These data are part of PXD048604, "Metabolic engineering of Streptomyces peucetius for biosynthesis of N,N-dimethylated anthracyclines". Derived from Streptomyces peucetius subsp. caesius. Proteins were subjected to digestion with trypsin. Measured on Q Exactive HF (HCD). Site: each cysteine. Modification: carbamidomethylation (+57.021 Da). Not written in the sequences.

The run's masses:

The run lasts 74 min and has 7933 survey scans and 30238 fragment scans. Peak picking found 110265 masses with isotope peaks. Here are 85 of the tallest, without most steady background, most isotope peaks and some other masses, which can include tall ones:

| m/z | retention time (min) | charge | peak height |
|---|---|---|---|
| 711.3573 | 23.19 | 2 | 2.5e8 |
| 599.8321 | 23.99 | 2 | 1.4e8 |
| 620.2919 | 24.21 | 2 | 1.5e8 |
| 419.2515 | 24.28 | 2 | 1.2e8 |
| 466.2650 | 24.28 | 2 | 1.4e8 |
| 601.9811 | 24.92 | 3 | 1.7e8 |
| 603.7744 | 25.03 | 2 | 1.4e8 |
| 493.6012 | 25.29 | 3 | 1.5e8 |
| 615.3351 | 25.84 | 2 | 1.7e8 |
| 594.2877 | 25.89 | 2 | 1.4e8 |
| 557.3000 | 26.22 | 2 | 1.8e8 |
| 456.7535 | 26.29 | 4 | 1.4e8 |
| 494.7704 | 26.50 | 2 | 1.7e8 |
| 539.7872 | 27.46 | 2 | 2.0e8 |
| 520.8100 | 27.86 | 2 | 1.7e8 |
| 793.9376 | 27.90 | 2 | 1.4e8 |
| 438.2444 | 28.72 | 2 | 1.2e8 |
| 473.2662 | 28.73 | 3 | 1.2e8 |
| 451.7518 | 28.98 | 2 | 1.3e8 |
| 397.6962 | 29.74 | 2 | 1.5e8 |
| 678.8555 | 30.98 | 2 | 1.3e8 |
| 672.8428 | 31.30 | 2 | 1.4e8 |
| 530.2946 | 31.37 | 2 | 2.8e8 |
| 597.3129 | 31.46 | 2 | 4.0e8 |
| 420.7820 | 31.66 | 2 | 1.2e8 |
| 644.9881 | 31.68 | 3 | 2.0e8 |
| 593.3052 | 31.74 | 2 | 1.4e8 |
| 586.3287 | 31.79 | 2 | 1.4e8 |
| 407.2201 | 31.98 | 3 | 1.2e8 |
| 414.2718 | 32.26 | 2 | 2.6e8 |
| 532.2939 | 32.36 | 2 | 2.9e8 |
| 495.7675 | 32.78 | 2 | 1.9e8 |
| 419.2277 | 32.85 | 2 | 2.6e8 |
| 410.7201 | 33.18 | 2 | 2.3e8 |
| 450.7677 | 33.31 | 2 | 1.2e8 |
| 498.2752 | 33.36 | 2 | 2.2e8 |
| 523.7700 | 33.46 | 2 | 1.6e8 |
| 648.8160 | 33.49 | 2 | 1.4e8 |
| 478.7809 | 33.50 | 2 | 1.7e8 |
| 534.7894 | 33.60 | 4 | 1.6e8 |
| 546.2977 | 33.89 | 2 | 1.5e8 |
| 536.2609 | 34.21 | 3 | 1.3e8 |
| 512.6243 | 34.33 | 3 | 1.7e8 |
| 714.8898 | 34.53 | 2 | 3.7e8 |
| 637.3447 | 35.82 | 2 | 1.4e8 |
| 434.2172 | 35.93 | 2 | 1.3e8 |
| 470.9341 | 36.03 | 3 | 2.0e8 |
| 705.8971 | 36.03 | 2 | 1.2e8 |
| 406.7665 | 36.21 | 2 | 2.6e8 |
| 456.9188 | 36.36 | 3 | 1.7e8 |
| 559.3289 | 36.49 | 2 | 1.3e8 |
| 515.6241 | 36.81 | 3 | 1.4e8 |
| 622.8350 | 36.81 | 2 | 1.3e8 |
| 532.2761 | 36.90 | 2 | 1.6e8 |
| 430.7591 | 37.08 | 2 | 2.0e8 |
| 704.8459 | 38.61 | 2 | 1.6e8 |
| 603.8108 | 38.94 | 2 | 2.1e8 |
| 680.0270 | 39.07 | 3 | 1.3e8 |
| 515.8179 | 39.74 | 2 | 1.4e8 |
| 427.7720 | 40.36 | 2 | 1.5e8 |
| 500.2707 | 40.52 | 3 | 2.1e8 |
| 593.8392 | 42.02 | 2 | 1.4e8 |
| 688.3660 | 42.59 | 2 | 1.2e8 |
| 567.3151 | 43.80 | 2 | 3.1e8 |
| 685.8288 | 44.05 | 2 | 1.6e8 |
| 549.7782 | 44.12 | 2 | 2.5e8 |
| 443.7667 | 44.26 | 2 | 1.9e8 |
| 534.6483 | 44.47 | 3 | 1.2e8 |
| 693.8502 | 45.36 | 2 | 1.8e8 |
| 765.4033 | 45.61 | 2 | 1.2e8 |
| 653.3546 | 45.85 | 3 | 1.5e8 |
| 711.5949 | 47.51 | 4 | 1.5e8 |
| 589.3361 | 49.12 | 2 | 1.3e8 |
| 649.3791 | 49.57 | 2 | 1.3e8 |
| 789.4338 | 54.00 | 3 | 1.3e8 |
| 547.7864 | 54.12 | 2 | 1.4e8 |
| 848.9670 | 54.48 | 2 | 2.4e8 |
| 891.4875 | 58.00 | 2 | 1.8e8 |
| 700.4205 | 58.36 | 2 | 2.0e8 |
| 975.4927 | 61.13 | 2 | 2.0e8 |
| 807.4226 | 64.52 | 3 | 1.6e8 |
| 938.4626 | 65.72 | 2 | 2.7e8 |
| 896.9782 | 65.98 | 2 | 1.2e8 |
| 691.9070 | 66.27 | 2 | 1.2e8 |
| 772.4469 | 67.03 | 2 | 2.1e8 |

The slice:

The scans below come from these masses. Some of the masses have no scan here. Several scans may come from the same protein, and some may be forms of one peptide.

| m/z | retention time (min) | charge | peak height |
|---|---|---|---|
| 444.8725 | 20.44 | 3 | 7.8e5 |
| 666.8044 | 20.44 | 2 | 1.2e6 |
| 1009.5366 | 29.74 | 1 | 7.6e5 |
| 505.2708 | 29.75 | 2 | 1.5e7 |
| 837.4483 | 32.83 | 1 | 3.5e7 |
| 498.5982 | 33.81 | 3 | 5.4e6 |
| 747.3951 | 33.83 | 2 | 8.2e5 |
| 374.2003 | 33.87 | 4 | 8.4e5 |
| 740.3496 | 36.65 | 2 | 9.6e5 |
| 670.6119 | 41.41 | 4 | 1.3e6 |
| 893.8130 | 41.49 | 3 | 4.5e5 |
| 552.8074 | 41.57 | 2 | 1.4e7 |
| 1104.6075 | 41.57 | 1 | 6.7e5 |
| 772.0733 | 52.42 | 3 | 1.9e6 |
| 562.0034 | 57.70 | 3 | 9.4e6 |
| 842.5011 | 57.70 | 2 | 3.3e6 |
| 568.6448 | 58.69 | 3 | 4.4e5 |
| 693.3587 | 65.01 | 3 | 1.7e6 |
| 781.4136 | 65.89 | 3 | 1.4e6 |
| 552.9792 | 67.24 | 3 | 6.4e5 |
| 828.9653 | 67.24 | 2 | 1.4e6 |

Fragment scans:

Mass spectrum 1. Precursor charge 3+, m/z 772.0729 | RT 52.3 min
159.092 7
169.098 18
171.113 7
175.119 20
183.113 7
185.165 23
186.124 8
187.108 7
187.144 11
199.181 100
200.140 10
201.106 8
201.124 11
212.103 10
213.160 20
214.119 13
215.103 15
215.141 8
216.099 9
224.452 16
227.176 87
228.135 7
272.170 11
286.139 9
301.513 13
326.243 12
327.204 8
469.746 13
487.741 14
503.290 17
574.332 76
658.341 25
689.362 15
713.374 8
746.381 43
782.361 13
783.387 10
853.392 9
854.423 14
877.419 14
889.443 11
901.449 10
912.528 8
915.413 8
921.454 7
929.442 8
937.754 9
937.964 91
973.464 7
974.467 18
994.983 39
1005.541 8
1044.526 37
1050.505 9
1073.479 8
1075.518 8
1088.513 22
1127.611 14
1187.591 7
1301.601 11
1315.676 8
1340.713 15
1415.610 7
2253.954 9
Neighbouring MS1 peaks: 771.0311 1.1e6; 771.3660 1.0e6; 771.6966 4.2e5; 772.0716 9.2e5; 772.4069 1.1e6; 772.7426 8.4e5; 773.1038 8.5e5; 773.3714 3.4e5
Peptide: LLVNPTGRFEVGGPMGDAGLTGR
Posterior probability: 99%
Interpreted peaks: GL internal at 171.113 | y1 at 175.119 | LV-CO internal at 185.165 | VN-CO internal at 186.124 | LT-CO internal at 187.144 | a2 at 199.181 | NP internal at 212.103 | LV internal at 213.160 | VN internal at 214.119 | LT internal at 215.141 | b2 at 227.176 | EVG internal at 286.139 | b3 at 326.243 | LVN internal at 327.204 | y10++ at 487.741 | y5 at 503.290 | y6 at 574.332 | y7 at 689.362 | y8 at 746.381 | y9 at 877.419 | y18++ at 889.443 | y19-NH3++ at 929.442 | y19++ at 937.964 | y10 at 974.467 | y20++ at 994.983 | y21++ at 1044.526 | y12 at 1088.513 | b10 at 1127.611 | y13 at 1187.591 | b13 at 1340.713

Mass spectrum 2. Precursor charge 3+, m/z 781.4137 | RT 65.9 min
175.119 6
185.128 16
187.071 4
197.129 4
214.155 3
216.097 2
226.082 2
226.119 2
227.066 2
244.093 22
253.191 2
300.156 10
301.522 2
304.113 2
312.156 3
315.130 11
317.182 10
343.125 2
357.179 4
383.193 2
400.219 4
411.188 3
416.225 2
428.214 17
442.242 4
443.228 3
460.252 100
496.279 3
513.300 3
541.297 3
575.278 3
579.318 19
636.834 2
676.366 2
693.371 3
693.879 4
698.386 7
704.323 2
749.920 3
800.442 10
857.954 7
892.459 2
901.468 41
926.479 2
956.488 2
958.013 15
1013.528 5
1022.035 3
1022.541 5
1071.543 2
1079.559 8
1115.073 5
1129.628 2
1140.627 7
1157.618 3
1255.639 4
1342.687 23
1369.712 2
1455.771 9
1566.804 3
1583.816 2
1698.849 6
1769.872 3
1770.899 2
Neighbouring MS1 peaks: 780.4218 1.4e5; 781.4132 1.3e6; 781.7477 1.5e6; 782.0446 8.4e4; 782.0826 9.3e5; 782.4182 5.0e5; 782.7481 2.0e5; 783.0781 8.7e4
Peptide: IADQISDTILDALLREDPTSR
Posterior probability: 99%
Interpreted peaks: y1 at 175.119 | b2 at 185.128 | AD internal at 187.071 | DQ-CO internal at 216.097 | DQ internal at 244.093 | b3 at 300.156 | SDT internal at 304.113 | ADQ internal at 315.130 | DQI internal at 357.179 | a4 at 400.219 | b4-NH3 at 411.188 | b4 at 428.214 | y4-H2O at 442.242 | y4-NH3 at 443.228 | y4 at 460.252 | a5 at 513.300 | b5 at 541.297 | y5 at 575.278 | y10++ at 579.318 | y11++ at 636.834 | y12++ at 693.371 | y12++ M+1 at 693.879 | y6 at 704.323 | y13++ at 749.920 | y14++ at 800.442 | y15++ at 857.954 | y16-H2O++ at 892.459 | y16++ at 901.468 | y8-NH3 at 956.488 | y17++ at 958.013 | y18-NH3++ at 1013.528 | y18++ at 1022.035 | y18++ M+1 at 1022.541 | y19++ at 1079.559 | y20++ at 1115.073 | y10 at 1157.618 | y11-NH3 at 1255.639 | b13 at 1369.712

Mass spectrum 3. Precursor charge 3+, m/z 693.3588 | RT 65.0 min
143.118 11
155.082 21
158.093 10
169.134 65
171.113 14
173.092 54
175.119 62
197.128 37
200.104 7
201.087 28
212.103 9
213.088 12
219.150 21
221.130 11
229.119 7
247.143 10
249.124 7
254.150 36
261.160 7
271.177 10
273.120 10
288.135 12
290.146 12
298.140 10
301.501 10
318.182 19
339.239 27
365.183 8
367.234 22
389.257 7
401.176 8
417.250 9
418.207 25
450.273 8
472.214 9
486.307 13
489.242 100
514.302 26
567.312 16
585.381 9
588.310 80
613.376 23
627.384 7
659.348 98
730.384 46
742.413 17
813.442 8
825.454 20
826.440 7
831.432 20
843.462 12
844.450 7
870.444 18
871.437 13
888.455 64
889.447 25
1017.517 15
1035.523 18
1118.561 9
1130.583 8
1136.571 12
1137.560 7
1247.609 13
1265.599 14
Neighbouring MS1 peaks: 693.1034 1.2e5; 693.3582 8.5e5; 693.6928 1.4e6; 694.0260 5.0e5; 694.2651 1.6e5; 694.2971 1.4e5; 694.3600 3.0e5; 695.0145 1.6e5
Peptide: AEPVGLFVETFGTAAVAQDR
Posterior probability: 99%
Interpreted peaks: GL-CO internal at 143.118 | y1-NH3 at 158.093 | PV-CO internal at 169.134 | GL internal at 171.113 | a2 at 173.092 | y1 at 175.119 | PV internal at 197.128 | AQ internal at 200.104 | b2 at 201.087 | FV-CO internal at 219.150 | TF-CO internal at 221.130 | VE internal at 229.119 | FV internal at 247.143 | TF internal at 249.124 | PVG internal at 254.150 | LF internal at 261.160 | y2-NH3 at 273.120 | y2 at 290.146 | b3 at 298.140 | GLF internal at 318.182 | PVGL internal at 367.234 | y3-NH3 at 401.176 | VGLF internal at 417.250 | y3 at 418.207 | y4-NH3 at 472.214 | y4 at 489.242 | PVGLF internal at 514.302 | b6 at 567.312 | y5 at 588.310 | y6 at 659.348 | y7 at 730.384 | y8 at 831.432 | y9-H2O at 870.444 | y9 at 888.455 | y10-H2O at 1017.517 | y10 at 1035.523 | y11-H2O at 1118.561 | y11 at 1136.571

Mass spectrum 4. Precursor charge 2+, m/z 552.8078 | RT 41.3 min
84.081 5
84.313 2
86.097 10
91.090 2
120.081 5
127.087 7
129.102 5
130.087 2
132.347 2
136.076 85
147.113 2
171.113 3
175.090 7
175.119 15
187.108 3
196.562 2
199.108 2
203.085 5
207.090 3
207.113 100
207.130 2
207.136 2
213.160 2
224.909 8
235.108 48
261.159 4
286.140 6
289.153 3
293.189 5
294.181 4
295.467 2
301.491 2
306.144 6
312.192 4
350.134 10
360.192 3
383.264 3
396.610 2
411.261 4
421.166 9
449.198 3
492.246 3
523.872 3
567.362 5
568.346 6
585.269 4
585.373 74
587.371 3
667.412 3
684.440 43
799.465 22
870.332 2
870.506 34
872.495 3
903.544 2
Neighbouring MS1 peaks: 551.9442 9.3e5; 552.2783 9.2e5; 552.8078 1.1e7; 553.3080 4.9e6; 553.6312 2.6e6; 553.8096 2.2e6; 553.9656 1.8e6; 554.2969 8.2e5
Peptide: AYADVPTLVR
Posterior probability: 99%
Interpreted peaks: L/I immonium at 86.097 | Y immonium at 136.076 | PT-CO internal at 171.113 | y1 at 175.119 | PT internal at 199.108 | a2 at 207.113 | LV internal at 213.160 | b2 at 235.108 | ADV internal at 286.140 | y5++ at 293.189 | PTL-H2O internal at 294.181 | b3 at 306.144 | PTL internal at 312.192 | YAD internal at 350.134 | VPTL internal at 411.261 | b4 at 421.166 | y5-H2O at 567.362 | y5-NH3 at 568.346 | y5 at 585.373 | y6-NH3 at 667.412 | y6 at 684.440 | y7 at 799.465 | y8 at 870.506

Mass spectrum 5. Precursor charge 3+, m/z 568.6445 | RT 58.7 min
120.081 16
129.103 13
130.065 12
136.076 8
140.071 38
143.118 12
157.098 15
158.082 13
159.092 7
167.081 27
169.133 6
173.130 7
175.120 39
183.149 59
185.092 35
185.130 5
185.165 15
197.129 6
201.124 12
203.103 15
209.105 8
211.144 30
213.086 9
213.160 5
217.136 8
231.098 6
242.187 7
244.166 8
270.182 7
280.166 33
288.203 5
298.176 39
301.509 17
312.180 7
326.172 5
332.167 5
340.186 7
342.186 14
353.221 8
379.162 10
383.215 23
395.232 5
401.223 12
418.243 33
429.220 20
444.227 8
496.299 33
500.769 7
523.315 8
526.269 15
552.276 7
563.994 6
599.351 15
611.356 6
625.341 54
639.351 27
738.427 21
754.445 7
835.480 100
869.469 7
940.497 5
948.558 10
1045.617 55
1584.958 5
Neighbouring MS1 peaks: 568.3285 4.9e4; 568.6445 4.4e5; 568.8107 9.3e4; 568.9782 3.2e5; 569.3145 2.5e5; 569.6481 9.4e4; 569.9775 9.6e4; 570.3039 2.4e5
Peptide: ETPSLMPLPIELAHR
Posterior probability: 99%
Interpreted peaks: y1 at 175.120 | a2 at 203.103 | b2-H2O at 213.086 | b2 at 231.098 | PSL-H2O internal at 280.166 | PSL internal at 298.176 | y2 at 312.180 | SLM internal at 332.167 | PIE internal at 340.186 | LMP internal at 342.186 | y3 at 383.215 | y7++ at 418.243 | PSLM internal at 429.220 | y4 at 496.299 | y9++ at 523.315 | PSLMP internal at 526.269 | y5 at 625.341 | PSLMPL internal at 639.351 | y6 at 738.427 | y7 at 835.480 | y8 at 948.558 | y9 at 1045.617

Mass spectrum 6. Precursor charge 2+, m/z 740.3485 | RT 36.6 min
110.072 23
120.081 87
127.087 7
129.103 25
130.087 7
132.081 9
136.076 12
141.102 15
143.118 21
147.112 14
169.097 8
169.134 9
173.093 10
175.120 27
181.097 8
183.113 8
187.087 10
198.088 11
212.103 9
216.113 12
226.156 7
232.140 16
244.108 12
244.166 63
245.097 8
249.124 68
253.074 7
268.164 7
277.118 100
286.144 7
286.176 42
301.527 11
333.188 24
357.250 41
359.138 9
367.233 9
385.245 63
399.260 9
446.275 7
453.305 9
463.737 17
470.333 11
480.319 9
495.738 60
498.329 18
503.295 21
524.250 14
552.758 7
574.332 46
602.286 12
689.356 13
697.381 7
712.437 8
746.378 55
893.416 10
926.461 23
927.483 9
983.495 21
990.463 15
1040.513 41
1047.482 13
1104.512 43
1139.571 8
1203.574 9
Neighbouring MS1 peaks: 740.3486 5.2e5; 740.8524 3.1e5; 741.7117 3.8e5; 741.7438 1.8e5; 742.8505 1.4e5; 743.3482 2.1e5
Against scan 1, the neutral mass is about 834.51 Da lighter. Recurring here: that scan's y1, y5, y6, y7 and y8.
Peptide: FEVGGPM(ox)GDAGLTGR
Posterior probability: 99%
Interpreted peaks: F immonium at 120.081 | y1 at 175.120 | GGP internal at 212.103 | y2 at 232.140 | PM(ox) internal at 245.097 | a2 at 249.124 | b2 at 277.118 | y3 at 333.188 | GGPM(ox) internal at 359.138 | y4 at 446.275 | y10-CH4SO++ at 463.737 | y10++ at 495.738 | y5 at 503.295 | y11++ at 524.250 | y12++ at 552.758 | y6 at 574.332 | y13++ at 602.286 | y7 at 689.356 | y8 at 746.378 | y9 at 893.416 | y11-CH4SO at 983.495 | y10 at 990.463 | y12-CH4SO at 1040.513 | y11 at 1047.482 | y12 at 1104.512 | y13 at 1203.574

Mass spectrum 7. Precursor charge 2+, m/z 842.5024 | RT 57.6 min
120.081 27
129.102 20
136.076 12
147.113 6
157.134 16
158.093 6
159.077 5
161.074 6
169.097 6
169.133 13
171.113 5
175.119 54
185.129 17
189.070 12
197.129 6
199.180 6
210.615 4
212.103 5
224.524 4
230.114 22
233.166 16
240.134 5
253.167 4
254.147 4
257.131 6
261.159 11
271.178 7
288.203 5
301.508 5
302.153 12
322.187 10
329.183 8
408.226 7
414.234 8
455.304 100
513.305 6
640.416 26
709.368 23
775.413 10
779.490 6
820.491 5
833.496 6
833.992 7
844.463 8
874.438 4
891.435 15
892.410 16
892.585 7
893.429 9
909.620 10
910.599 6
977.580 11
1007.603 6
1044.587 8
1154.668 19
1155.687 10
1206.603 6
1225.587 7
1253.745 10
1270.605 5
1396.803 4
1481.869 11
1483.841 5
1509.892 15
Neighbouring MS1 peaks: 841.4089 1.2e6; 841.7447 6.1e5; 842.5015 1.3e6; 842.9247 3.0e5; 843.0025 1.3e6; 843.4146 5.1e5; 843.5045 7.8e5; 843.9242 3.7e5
Peptide: AITQVFDLRPAAIIR
Posterior probability: 99%
Interpreted peaks: F immonium at 120.081 | a2 at 157.134 | y1-NH3 at 158.093 | PA internal at 169.097 | y1 at 175.119 | b2 at 185.129 | TQ-H2O internal at 212.103 | TQ internal at 230.114 | PAA internal at 240.134 | y2-NH3 at 271.178 | y2 at 288.203 | TQV internal at 329.183 | b4 at 414.234 | y8++ at 455.304 | b5 at 513.305 | y6 at 640.416 | y7-NH3 at 779.490 | precursor-H2O++ at 833.496 | precursor-NH3++ at 833.992 | y8-NH3 at 892.585 | y9-NH3 at 1007.603 | b9 at 1044.587 | y10-NH3 at 1154.668 | y11-NH3 at 1253.745 | b13 at 1396.803 | y13-H2O at 1481.869 | b14 at 1509.892

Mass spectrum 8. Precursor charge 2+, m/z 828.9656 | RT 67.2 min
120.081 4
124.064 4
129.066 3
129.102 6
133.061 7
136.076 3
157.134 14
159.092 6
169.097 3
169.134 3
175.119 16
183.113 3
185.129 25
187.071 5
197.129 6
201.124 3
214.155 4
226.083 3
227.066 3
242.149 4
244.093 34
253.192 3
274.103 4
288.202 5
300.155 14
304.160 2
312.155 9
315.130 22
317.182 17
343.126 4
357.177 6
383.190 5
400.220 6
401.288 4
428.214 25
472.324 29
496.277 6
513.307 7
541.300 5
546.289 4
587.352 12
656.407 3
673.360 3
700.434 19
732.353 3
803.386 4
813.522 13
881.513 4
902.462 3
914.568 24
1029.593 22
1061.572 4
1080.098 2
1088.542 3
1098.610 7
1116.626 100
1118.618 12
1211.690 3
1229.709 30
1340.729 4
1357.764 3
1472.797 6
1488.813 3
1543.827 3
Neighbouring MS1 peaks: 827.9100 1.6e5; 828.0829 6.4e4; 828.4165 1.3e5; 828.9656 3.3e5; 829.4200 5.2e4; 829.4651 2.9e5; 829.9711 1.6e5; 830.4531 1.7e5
Against scan 2, the neutral mass is about 685.30 Da lighter. Shared peaks include scan 2's b2, b3, b4, b5 and y1. Shifted by that mass: scan 2's y10 to 472.324 (y4 here).
Peptide: IADQISDTILDALLR
Posterior probability: 99%
Interpreted peaks: a2 at 157.134 | y1 at 175.119 | IS-H2O internal at 183.113 | b2 at 185.129 | AD internal at 187.071 | IS internal at 201.124 | QI-CO internal at 214.155 | QI internal at 242.149 | DQ internal at 244.093 | y2 at 288.202 | b3 at 300.155 | ADQ internal at 315.130 | DQI internal at 357.177 | a4 at 400.220 | y3 at 401.288 | b4 at 428.214 | y4 at 472.324 | a5 at 513.307 | b5 at 541.300 | y5 at 587.352 | y6 at 700.434 | y7 at 813.522 | y8 at 914.568 | y9 at 1029.593 | y10-H2O at 1098.610 | y10 at 1116.626 | y11-H2O at 1211.690 | y11 at 1229.709 | y12 at 1357.764 | y13 at 1472.797 | y14 at 1543.827

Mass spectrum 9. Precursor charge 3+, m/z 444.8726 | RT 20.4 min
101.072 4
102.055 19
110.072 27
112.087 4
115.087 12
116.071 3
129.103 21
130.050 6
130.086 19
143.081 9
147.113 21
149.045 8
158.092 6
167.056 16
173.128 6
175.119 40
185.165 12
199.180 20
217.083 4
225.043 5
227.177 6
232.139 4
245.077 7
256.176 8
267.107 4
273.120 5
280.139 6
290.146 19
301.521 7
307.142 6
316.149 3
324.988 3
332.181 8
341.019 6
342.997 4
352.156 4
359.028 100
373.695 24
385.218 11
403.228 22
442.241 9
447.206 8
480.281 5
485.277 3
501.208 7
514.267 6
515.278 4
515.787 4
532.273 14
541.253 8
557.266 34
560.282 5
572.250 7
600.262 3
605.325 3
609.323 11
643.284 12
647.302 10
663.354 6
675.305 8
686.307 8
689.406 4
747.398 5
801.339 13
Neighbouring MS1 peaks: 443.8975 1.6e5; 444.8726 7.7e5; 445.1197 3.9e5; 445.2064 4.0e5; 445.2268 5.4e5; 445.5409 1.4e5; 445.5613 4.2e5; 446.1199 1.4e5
Peptide: RVEGDEDELDR
Posterior probability: 99%
Interpreted peaks: E immonium at 102.055 | R-NH3 immonium at 112.087 | y1-NH3 at 158.092 | y1 at 175.119 | b2 at 256.176 | y2-NH3 at 273.120 | y2 at 290.146 | b3 at 385.218 | y3 at 403.228 | b4 at 442.241 | y4-H2O at 514.267 | y4 at 532.273 | b5 at 557.266 | y5 at 647.302 | b6 at 686.307 | b7 at 801.339

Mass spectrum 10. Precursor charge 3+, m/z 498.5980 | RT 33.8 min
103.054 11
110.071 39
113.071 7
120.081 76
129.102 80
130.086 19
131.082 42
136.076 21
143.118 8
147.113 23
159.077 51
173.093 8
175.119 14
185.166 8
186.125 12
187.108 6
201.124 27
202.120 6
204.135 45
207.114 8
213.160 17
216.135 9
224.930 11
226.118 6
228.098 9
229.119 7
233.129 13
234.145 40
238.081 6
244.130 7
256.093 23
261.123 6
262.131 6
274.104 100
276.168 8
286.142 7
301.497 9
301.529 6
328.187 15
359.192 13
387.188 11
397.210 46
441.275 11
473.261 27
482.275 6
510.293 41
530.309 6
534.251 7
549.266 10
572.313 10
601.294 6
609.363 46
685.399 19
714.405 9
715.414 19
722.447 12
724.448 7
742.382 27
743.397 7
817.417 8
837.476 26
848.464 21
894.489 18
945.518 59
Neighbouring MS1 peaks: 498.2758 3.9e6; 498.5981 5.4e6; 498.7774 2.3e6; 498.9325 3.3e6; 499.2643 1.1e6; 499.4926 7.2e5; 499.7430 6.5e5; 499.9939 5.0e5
Peptide: KDGTFPYLRPDGK
Posterior probability: 99%
Interpreted peaks: F immonium at 120.081 | y1-H2O at 129.102 | y1-NH3 at 130.086 | Y immonium at 136.076 | y1 at 147.113 | y2-H2O at 186.125 | y2-NH3 at 187.108 | y2 at 204.135 | a2 at 216.135 | b2-H2O at 226.118 | b2 at 244.130 | y8++ at 473.261 | LRPD internal at 482.275 | PYLR internal at 530.309 | b5 at 549.266 | y5 at 572.313 | y6 at 685.399 | y7 at 848.464 | y8 at 945.518
Likely co-fragmented peptide: TGDIVLYSK/2 at m/z 498.28, with b2 at 159.077 | y2 at 234.145 | b3 at 274.104 | b4 at 387.188 | y3 at 397.210 | y4 at 510.293 | y5 at 609.363 | y6 at 722.447 | y7 at 837.476 | y8 at 894.489

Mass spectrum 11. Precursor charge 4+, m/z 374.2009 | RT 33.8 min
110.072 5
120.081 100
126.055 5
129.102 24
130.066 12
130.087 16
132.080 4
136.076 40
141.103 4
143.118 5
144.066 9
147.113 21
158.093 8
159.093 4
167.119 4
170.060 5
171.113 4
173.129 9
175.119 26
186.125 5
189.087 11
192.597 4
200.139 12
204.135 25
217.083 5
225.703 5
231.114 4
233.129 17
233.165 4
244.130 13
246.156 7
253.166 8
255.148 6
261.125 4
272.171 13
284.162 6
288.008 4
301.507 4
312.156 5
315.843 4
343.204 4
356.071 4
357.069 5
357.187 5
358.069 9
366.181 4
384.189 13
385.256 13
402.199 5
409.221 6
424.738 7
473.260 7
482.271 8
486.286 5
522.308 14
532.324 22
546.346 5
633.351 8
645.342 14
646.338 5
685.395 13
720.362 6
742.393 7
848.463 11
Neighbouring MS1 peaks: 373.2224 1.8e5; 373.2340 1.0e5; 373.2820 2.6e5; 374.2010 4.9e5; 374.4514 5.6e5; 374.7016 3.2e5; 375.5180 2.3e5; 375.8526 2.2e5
The same neutral mass as scan 10, in a different charge state and at about the same time. The peaks in common include scan 10's b2, y1, y2, y6, y7 and y8++.
Peptide: KDGTFPYLRPDGK
Posterior probability: 99%
Interpreted peaks: F immonium at 120.081 | y1-H2O at 129.102 | y1-NH3 at 130.087 | Y immonium at 136.076 | y1 at 147.113 | y2-H2O at 186.125 | b4-H2O++ at 192.597 | y2 at 204.135 | PY-CO internal at 233.129 | b2 at 244.130 | PY internal at 261.125 | y8+++ at 315.843 | y6++ at 343.204 | b4-H2O at 384.189 | b4 at 402.199 | y7++ at 424.738 | y8++ at 473.260 | LRPD internal at 482.271 | y6 at 685.395 | PYLRPD internal at 742.393 | y7 at 848.463

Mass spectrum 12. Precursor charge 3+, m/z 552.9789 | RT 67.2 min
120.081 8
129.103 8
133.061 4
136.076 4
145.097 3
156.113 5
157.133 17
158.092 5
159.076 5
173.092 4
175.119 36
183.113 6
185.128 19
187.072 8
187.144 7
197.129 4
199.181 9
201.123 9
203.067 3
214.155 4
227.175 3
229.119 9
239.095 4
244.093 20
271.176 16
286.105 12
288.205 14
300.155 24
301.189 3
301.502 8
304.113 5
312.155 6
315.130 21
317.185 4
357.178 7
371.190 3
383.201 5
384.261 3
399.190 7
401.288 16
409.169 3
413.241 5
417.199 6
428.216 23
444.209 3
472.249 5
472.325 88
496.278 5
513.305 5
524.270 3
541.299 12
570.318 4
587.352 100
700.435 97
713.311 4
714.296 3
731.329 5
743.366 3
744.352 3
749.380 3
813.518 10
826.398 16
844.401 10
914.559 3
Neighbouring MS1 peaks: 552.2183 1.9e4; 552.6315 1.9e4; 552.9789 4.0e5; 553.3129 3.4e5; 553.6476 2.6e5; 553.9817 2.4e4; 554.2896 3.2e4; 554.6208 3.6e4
Same neutral mass as scan 8, at another charge and at about the same time. Shared peaks include that scan's y1, y2, y3, y4, y5, y6, y7 and y8.
Peptide: IADQISDTILDALLR
Posterior probability: 99%
Interpreted peaks: a2 at 157.133 | y1-NH3 at 158.092 | AD-CO internal at 159.076 | y1 at 175.119 | IS-H2O internal at 183.113 | b2 at 185.128 | AD internal at 187.072 | IL-CO internal at 199.181 | IS internal at 201.123 | SD internal at 203.067 | IL internal at 227.175 | LD internal at 229.119 | DQ internal at 244.093 | y2-NH3 at 271.176 | SDT-H2O internal at 286.105 | y2 at 288.205 | b3 at 300.155 | SDT internal at 304.113 | ADQ internal at 315.130 | DQI internal at 357.178 | y3-NH3 at 384.261 | y3 at 401.288 | ILDA internal at 413.241 | ISDT internal at 417.199 | b4 at 428.216 | DQIS internal at 444.209 | y4 at 472.325 | a5 at 513.305 | b5-NH3 at 524.270 | b5 at 541.299 | y5-NH3 at 570.318 | y5 at 587.352 | y6 at 700.435 | y7 at 813.518 | b8-H2O at 826.398 | b8 at 844.401 | y8 at 914.559

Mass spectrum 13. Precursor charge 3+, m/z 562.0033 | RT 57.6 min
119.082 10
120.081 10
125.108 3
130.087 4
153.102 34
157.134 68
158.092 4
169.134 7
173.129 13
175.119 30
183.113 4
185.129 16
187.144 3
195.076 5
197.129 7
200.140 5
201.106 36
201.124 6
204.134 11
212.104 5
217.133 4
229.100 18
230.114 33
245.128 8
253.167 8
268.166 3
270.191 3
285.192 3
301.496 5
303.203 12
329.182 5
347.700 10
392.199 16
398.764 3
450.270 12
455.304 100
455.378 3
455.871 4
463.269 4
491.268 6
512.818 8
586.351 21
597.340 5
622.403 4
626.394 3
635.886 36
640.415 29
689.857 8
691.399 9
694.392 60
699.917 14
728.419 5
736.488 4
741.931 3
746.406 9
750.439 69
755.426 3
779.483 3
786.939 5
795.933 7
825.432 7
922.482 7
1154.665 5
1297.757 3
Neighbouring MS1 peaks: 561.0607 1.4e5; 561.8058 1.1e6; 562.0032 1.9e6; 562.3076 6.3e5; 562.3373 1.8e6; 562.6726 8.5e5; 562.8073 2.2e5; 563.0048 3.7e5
Same neutral mass as scan 7, at another charge and at about the same time. Recurring here: scan 7's b2, y1, y6 and y8++.
Peptide: AITQVFDLRPAAIIR
Posterior probability: 99%
Interpreted peaks: F immonium at 120.081 | a2 at 157.134 | y1-NH3 at 158.092 | y1 at 175.119 | b2 at 185.129 | TQ-H2O internal at 212.104 | TQ internal at 230.114 | b3-H2O at 268.166 | y2-H2O at 270.191 | TQV internal at 329.182 | y7++ at 398.764 | y8++ at 455.304 | y9++ at 512.818 | y10++ at 586.351 | y11++ at 635.886 | y6 at 640.415 | y12-NH3++ at 691.399 | y12++ at 699.917 | y13-NH3++ at 741.931 | y13++ at 750.439 | y7-NH3 at 779.483 | y10-NH3 at 1154.665

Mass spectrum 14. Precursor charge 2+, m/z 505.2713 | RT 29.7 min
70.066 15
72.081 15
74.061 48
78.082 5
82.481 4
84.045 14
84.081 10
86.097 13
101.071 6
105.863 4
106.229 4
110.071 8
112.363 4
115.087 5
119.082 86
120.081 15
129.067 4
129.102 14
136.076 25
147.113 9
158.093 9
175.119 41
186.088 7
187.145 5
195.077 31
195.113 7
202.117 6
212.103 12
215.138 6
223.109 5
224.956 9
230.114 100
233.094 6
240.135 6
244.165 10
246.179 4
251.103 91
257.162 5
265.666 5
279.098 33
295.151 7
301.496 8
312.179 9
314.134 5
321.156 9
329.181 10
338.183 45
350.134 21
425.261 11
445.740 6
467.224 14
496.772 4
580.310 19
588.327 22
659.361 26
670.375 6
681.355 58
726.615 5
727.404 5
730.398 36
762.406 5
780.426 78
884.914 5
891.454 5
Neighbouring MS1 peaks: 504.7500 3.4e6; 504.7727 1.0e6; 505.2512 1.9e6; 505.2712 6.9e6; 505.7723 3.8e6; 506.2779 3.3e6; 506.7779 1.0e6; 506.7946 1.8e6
Peptide: TQVTIEYR
Posterior probability: 99%
Interpreted peaks: V immonium at 72.081 | a1 at 74.061 | E-H2O immonium at 84.045 | L/I immonium at 86.097 | Q immonium at 101.071 | Y immonium at 136.076 | y1-NH3 at 158.093 | y1 at 175.119 | TI-CO internal at 187.145 | a2 at 202.117 | b2-H2O at 212.103 | TI internal at 215.138 | b2 at 230.114 | y2-NH3 at 321.156 | b3 at 329.181 | y2 at 338.183 | y7-H2O++ at 445.740 | y3 at 467.224 | y4 at 580.310 | y5 at 681.355 | y6 at 780.426 | y7-NH3 at 891.454

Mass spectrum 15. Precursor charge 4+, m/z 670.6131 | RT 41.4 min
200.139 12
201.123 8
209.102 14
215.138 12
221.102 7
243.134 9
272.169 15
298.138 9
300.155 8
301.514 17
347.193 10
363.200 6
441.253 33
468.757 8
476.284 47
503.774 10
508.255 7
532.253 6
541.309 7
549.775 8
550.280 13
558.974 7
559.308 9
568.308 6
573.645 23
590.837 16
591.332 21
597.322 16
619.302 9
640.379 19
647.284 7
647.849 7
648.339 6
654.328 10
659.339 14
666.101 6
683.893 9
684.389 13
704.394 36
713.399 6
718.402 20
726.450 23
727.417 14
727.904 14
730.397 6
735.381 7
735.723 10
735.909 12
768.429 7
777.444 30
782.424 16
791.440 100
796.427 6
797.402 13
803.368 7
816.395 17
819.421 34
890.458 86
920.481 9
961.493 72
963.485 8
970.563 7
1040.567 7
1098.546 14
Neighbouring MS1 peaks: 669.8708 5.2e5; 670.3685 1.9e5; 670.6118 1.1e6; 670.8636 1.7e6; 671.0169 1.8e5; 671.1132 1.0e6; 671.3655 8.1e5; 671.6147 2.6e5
Peptide: GSRPVRLDTVVVSSQHAADIDLTSR
Posterior probability: 99%
Interpreted peaks: TV internal at 201.123 | HA internal at 209.102 | LT internal at 215.138 | ADI internal at 300.155 | y3 at 363.200 | b8++ at 441.253 | y4 at 476.284 | b10++ at 541.309 | y10++ at 549.775 | b16+++ at 573.645 | b11++ at 590.837 | b17+++ at 597.322 | b12++ at 640.379 | b19+++ at 659.339 | precursor-H2O++++ at 666.101 | b13++ at 683.893 | y6 at 704.394 | b14-H2O++ at 718.402 | b14++ at 727.417 | b21+++ at 735.381 | b15-H2O++ at 782.424 | b15++ at 791.440 | y7 at 819.421 | y8 at 890.458 | y9 at 961.493 | y10 at 1098.546

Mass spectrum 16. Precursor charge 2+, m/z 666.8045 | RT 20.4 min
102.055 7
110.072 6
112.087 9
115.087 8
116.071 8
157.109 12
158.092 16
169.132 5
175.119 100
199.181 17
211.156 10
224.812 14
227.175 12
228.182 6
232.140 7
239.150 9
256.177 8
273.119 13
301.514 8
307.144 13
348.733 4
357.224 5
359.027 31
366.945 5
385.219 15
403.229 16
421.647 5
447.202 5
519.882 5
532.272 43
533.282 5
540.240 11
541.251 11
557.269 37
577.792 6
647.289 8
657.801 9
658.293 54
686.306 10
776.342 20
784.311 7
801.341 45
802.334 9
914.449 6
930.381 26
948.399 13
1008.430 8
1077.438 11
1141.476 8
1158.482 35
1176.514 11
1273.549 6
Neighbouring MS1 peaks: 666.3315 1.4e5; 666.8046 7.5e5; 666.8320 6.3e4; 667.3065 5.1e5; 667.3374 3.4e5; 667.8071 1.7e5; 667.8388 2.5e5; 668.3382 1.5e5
Same neutral mass as scan 9, in a different charge state and at about the same time. The peaks in common include scan 9's b2, b3, b5, b6, b7, y1, y3 and y4.
Peptide: RVEGDEDELDR
Posterior probability: 99%
Interpreted peaks: E immonium at 102.055 | R-NH3 immonium at 112.087 | y1-H2O at 157.109 | y1-NH3 at 158.092 | y1 at 175.119 | a2 at 228.182 | b2-NH3 at 239.150 | b2 at 256.177 | y2-NH3 at 273.119 | a3 at 357.224 | b3 at 385.219 | y3 at 403.229 | y4 at 532.272 | b5-NH3 at 540.240 | b5 at 557.269 | precursor-H2O++ at 657.801 | precursor-NH3++ at 658.293 | b6 at 686.306 | y6 at 776.342 | b7-NH3 at 784.311 | b7 at 801.341 | b8 at 930.381 | y8 at 948.399 | y9 at 1077.438 | b10-NH3 at 1141.476 | b10 at 1158.482 | y10 at 1176.514

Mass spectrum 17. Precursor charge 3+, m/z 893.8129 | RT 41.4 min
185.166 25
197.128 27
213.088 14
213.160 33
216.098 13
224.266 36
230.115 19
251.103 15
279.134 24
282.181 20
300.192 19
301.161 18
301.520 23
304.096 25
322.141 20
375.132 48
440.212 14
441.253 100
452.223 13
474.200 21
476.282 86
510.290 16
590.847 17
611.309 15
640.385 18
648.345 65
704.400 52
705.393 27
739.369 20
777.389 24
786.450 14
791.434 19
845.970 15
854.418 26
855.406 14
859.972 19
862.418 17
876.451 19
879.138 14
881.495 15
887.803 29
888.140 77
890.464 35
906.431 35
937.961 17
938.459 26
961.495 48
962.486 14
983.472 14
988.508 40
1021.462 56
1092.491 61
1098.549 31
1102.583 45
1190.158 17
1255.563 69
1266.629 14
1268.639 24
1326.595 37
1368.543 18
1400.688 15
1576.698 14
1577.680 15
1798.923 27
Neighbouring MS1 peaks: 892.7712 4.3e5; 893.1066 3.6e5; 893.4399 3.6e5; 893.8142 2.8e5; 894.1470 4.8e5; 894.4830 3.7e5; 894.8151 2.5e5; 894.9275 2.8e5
The same neutral mass as scan 15, in a different charge state and at about the same time. Shared peaks include that scan's b11++, b12++, b15++, y4, y6, y8, y9 and y10.
Peptide: GSRPVRLDTVVVSSQHAADIDLTSR
Posterior probability: 90%
Interpreted peaks: TVV-H2O internal at 282.181 | TVV internal at 300.192 | b3 at 301.161 | b8++ at 441.253 | y4 at 476.282 | b11++ at 590.847 | b12++ at 640.385 | y6 at 704.400 | b15++ at 791.434 | b16++ at 859.972 | b8 at 881.495 | precursor-H2O+++ at 887.803 | precursor-NH3+++ at 888.140 | y8 at 890.464 | y9 at 961.495 | b19++ at 988.508 | y10 at 1098.549 | b21++ at 1102.583 | y22++ at 1190.158 | y13 at 1400.688 | y17 at 1798.923

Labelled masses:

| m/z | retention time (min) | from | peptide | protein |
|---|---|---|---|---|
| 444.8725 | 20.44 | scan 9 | RVEGDEDELDR | a variant or close relative of samII |
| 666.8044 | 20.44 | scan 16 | RVEGDEDELDR | a variant or close relative of samII |
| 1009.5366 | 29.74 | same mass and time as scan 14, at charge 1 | TQVTIEYR | a variant or close relative of samII |
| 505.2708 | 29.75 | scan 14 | TQVTIEYR | a variant or close relative of samII |
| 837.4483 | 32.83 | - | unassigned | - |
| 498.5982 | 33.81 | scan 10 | KDGTFPYLRPDGK | a variant or close relative of samII |
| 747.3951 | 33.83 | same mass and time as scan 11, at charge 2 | KDGTFPYLRPDGK | a variant or close relative of samII |
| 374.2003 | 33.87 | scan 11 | KDGTFPYLRPDGK | a variant or close relative of samII |
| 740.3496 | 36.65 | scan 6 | FEVGGPM(ox)GDAGLTGR | a variant or close relative of samII |
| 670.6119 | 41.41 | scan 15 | GSRPVRLDTVVVSSQHAADIDLTSR | a variant or close relative of samII |
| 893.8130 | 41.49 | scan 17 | GSRPVRLDTVVVSSQHAADIDLTSR | a variant or close relative of samII |
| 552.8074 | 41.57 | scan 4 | AYADVPTLVR | a variant or close relative of samII |
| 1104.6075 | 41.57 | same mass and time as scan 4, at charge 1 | AYADVPTLVR | a variant or close relative of samII |
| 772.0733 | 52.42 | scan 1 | LLVNPTGRFEVGGPMGDAGLTGR | a variant or close relative of samII |
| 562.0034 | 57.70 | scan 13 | AITQVFDLRPAAIIR | a variant or close relative of samII |
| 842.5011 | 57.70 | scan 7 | AITQVFDLRPAAIIR | a variant or close relative of samII |
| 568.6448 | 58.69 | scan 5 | ETPSLMPLPIELAHR | a variant or close relative of samII |
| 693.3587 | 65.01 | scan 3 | AEPVGLFVETFGTAAVAQDR | a variant or close relative of samII |
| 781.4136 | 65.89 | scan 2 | IADQISDTILDALLREDPTSR | samII |
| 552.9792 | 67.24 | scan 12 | IADQISDTILDALLR | samII |
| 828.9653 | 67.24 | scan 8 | IADQISDTILDALLR | samII |

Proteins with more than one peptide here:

- Scans 1, 2, 3, 4, 5, 6, 7, 8, 9, 10, 11, 12, 13, 14, 15, 16 and 17: 12 peptides of S-adenosylmethionine synthase (samII, Q05H71) or of its close relatives.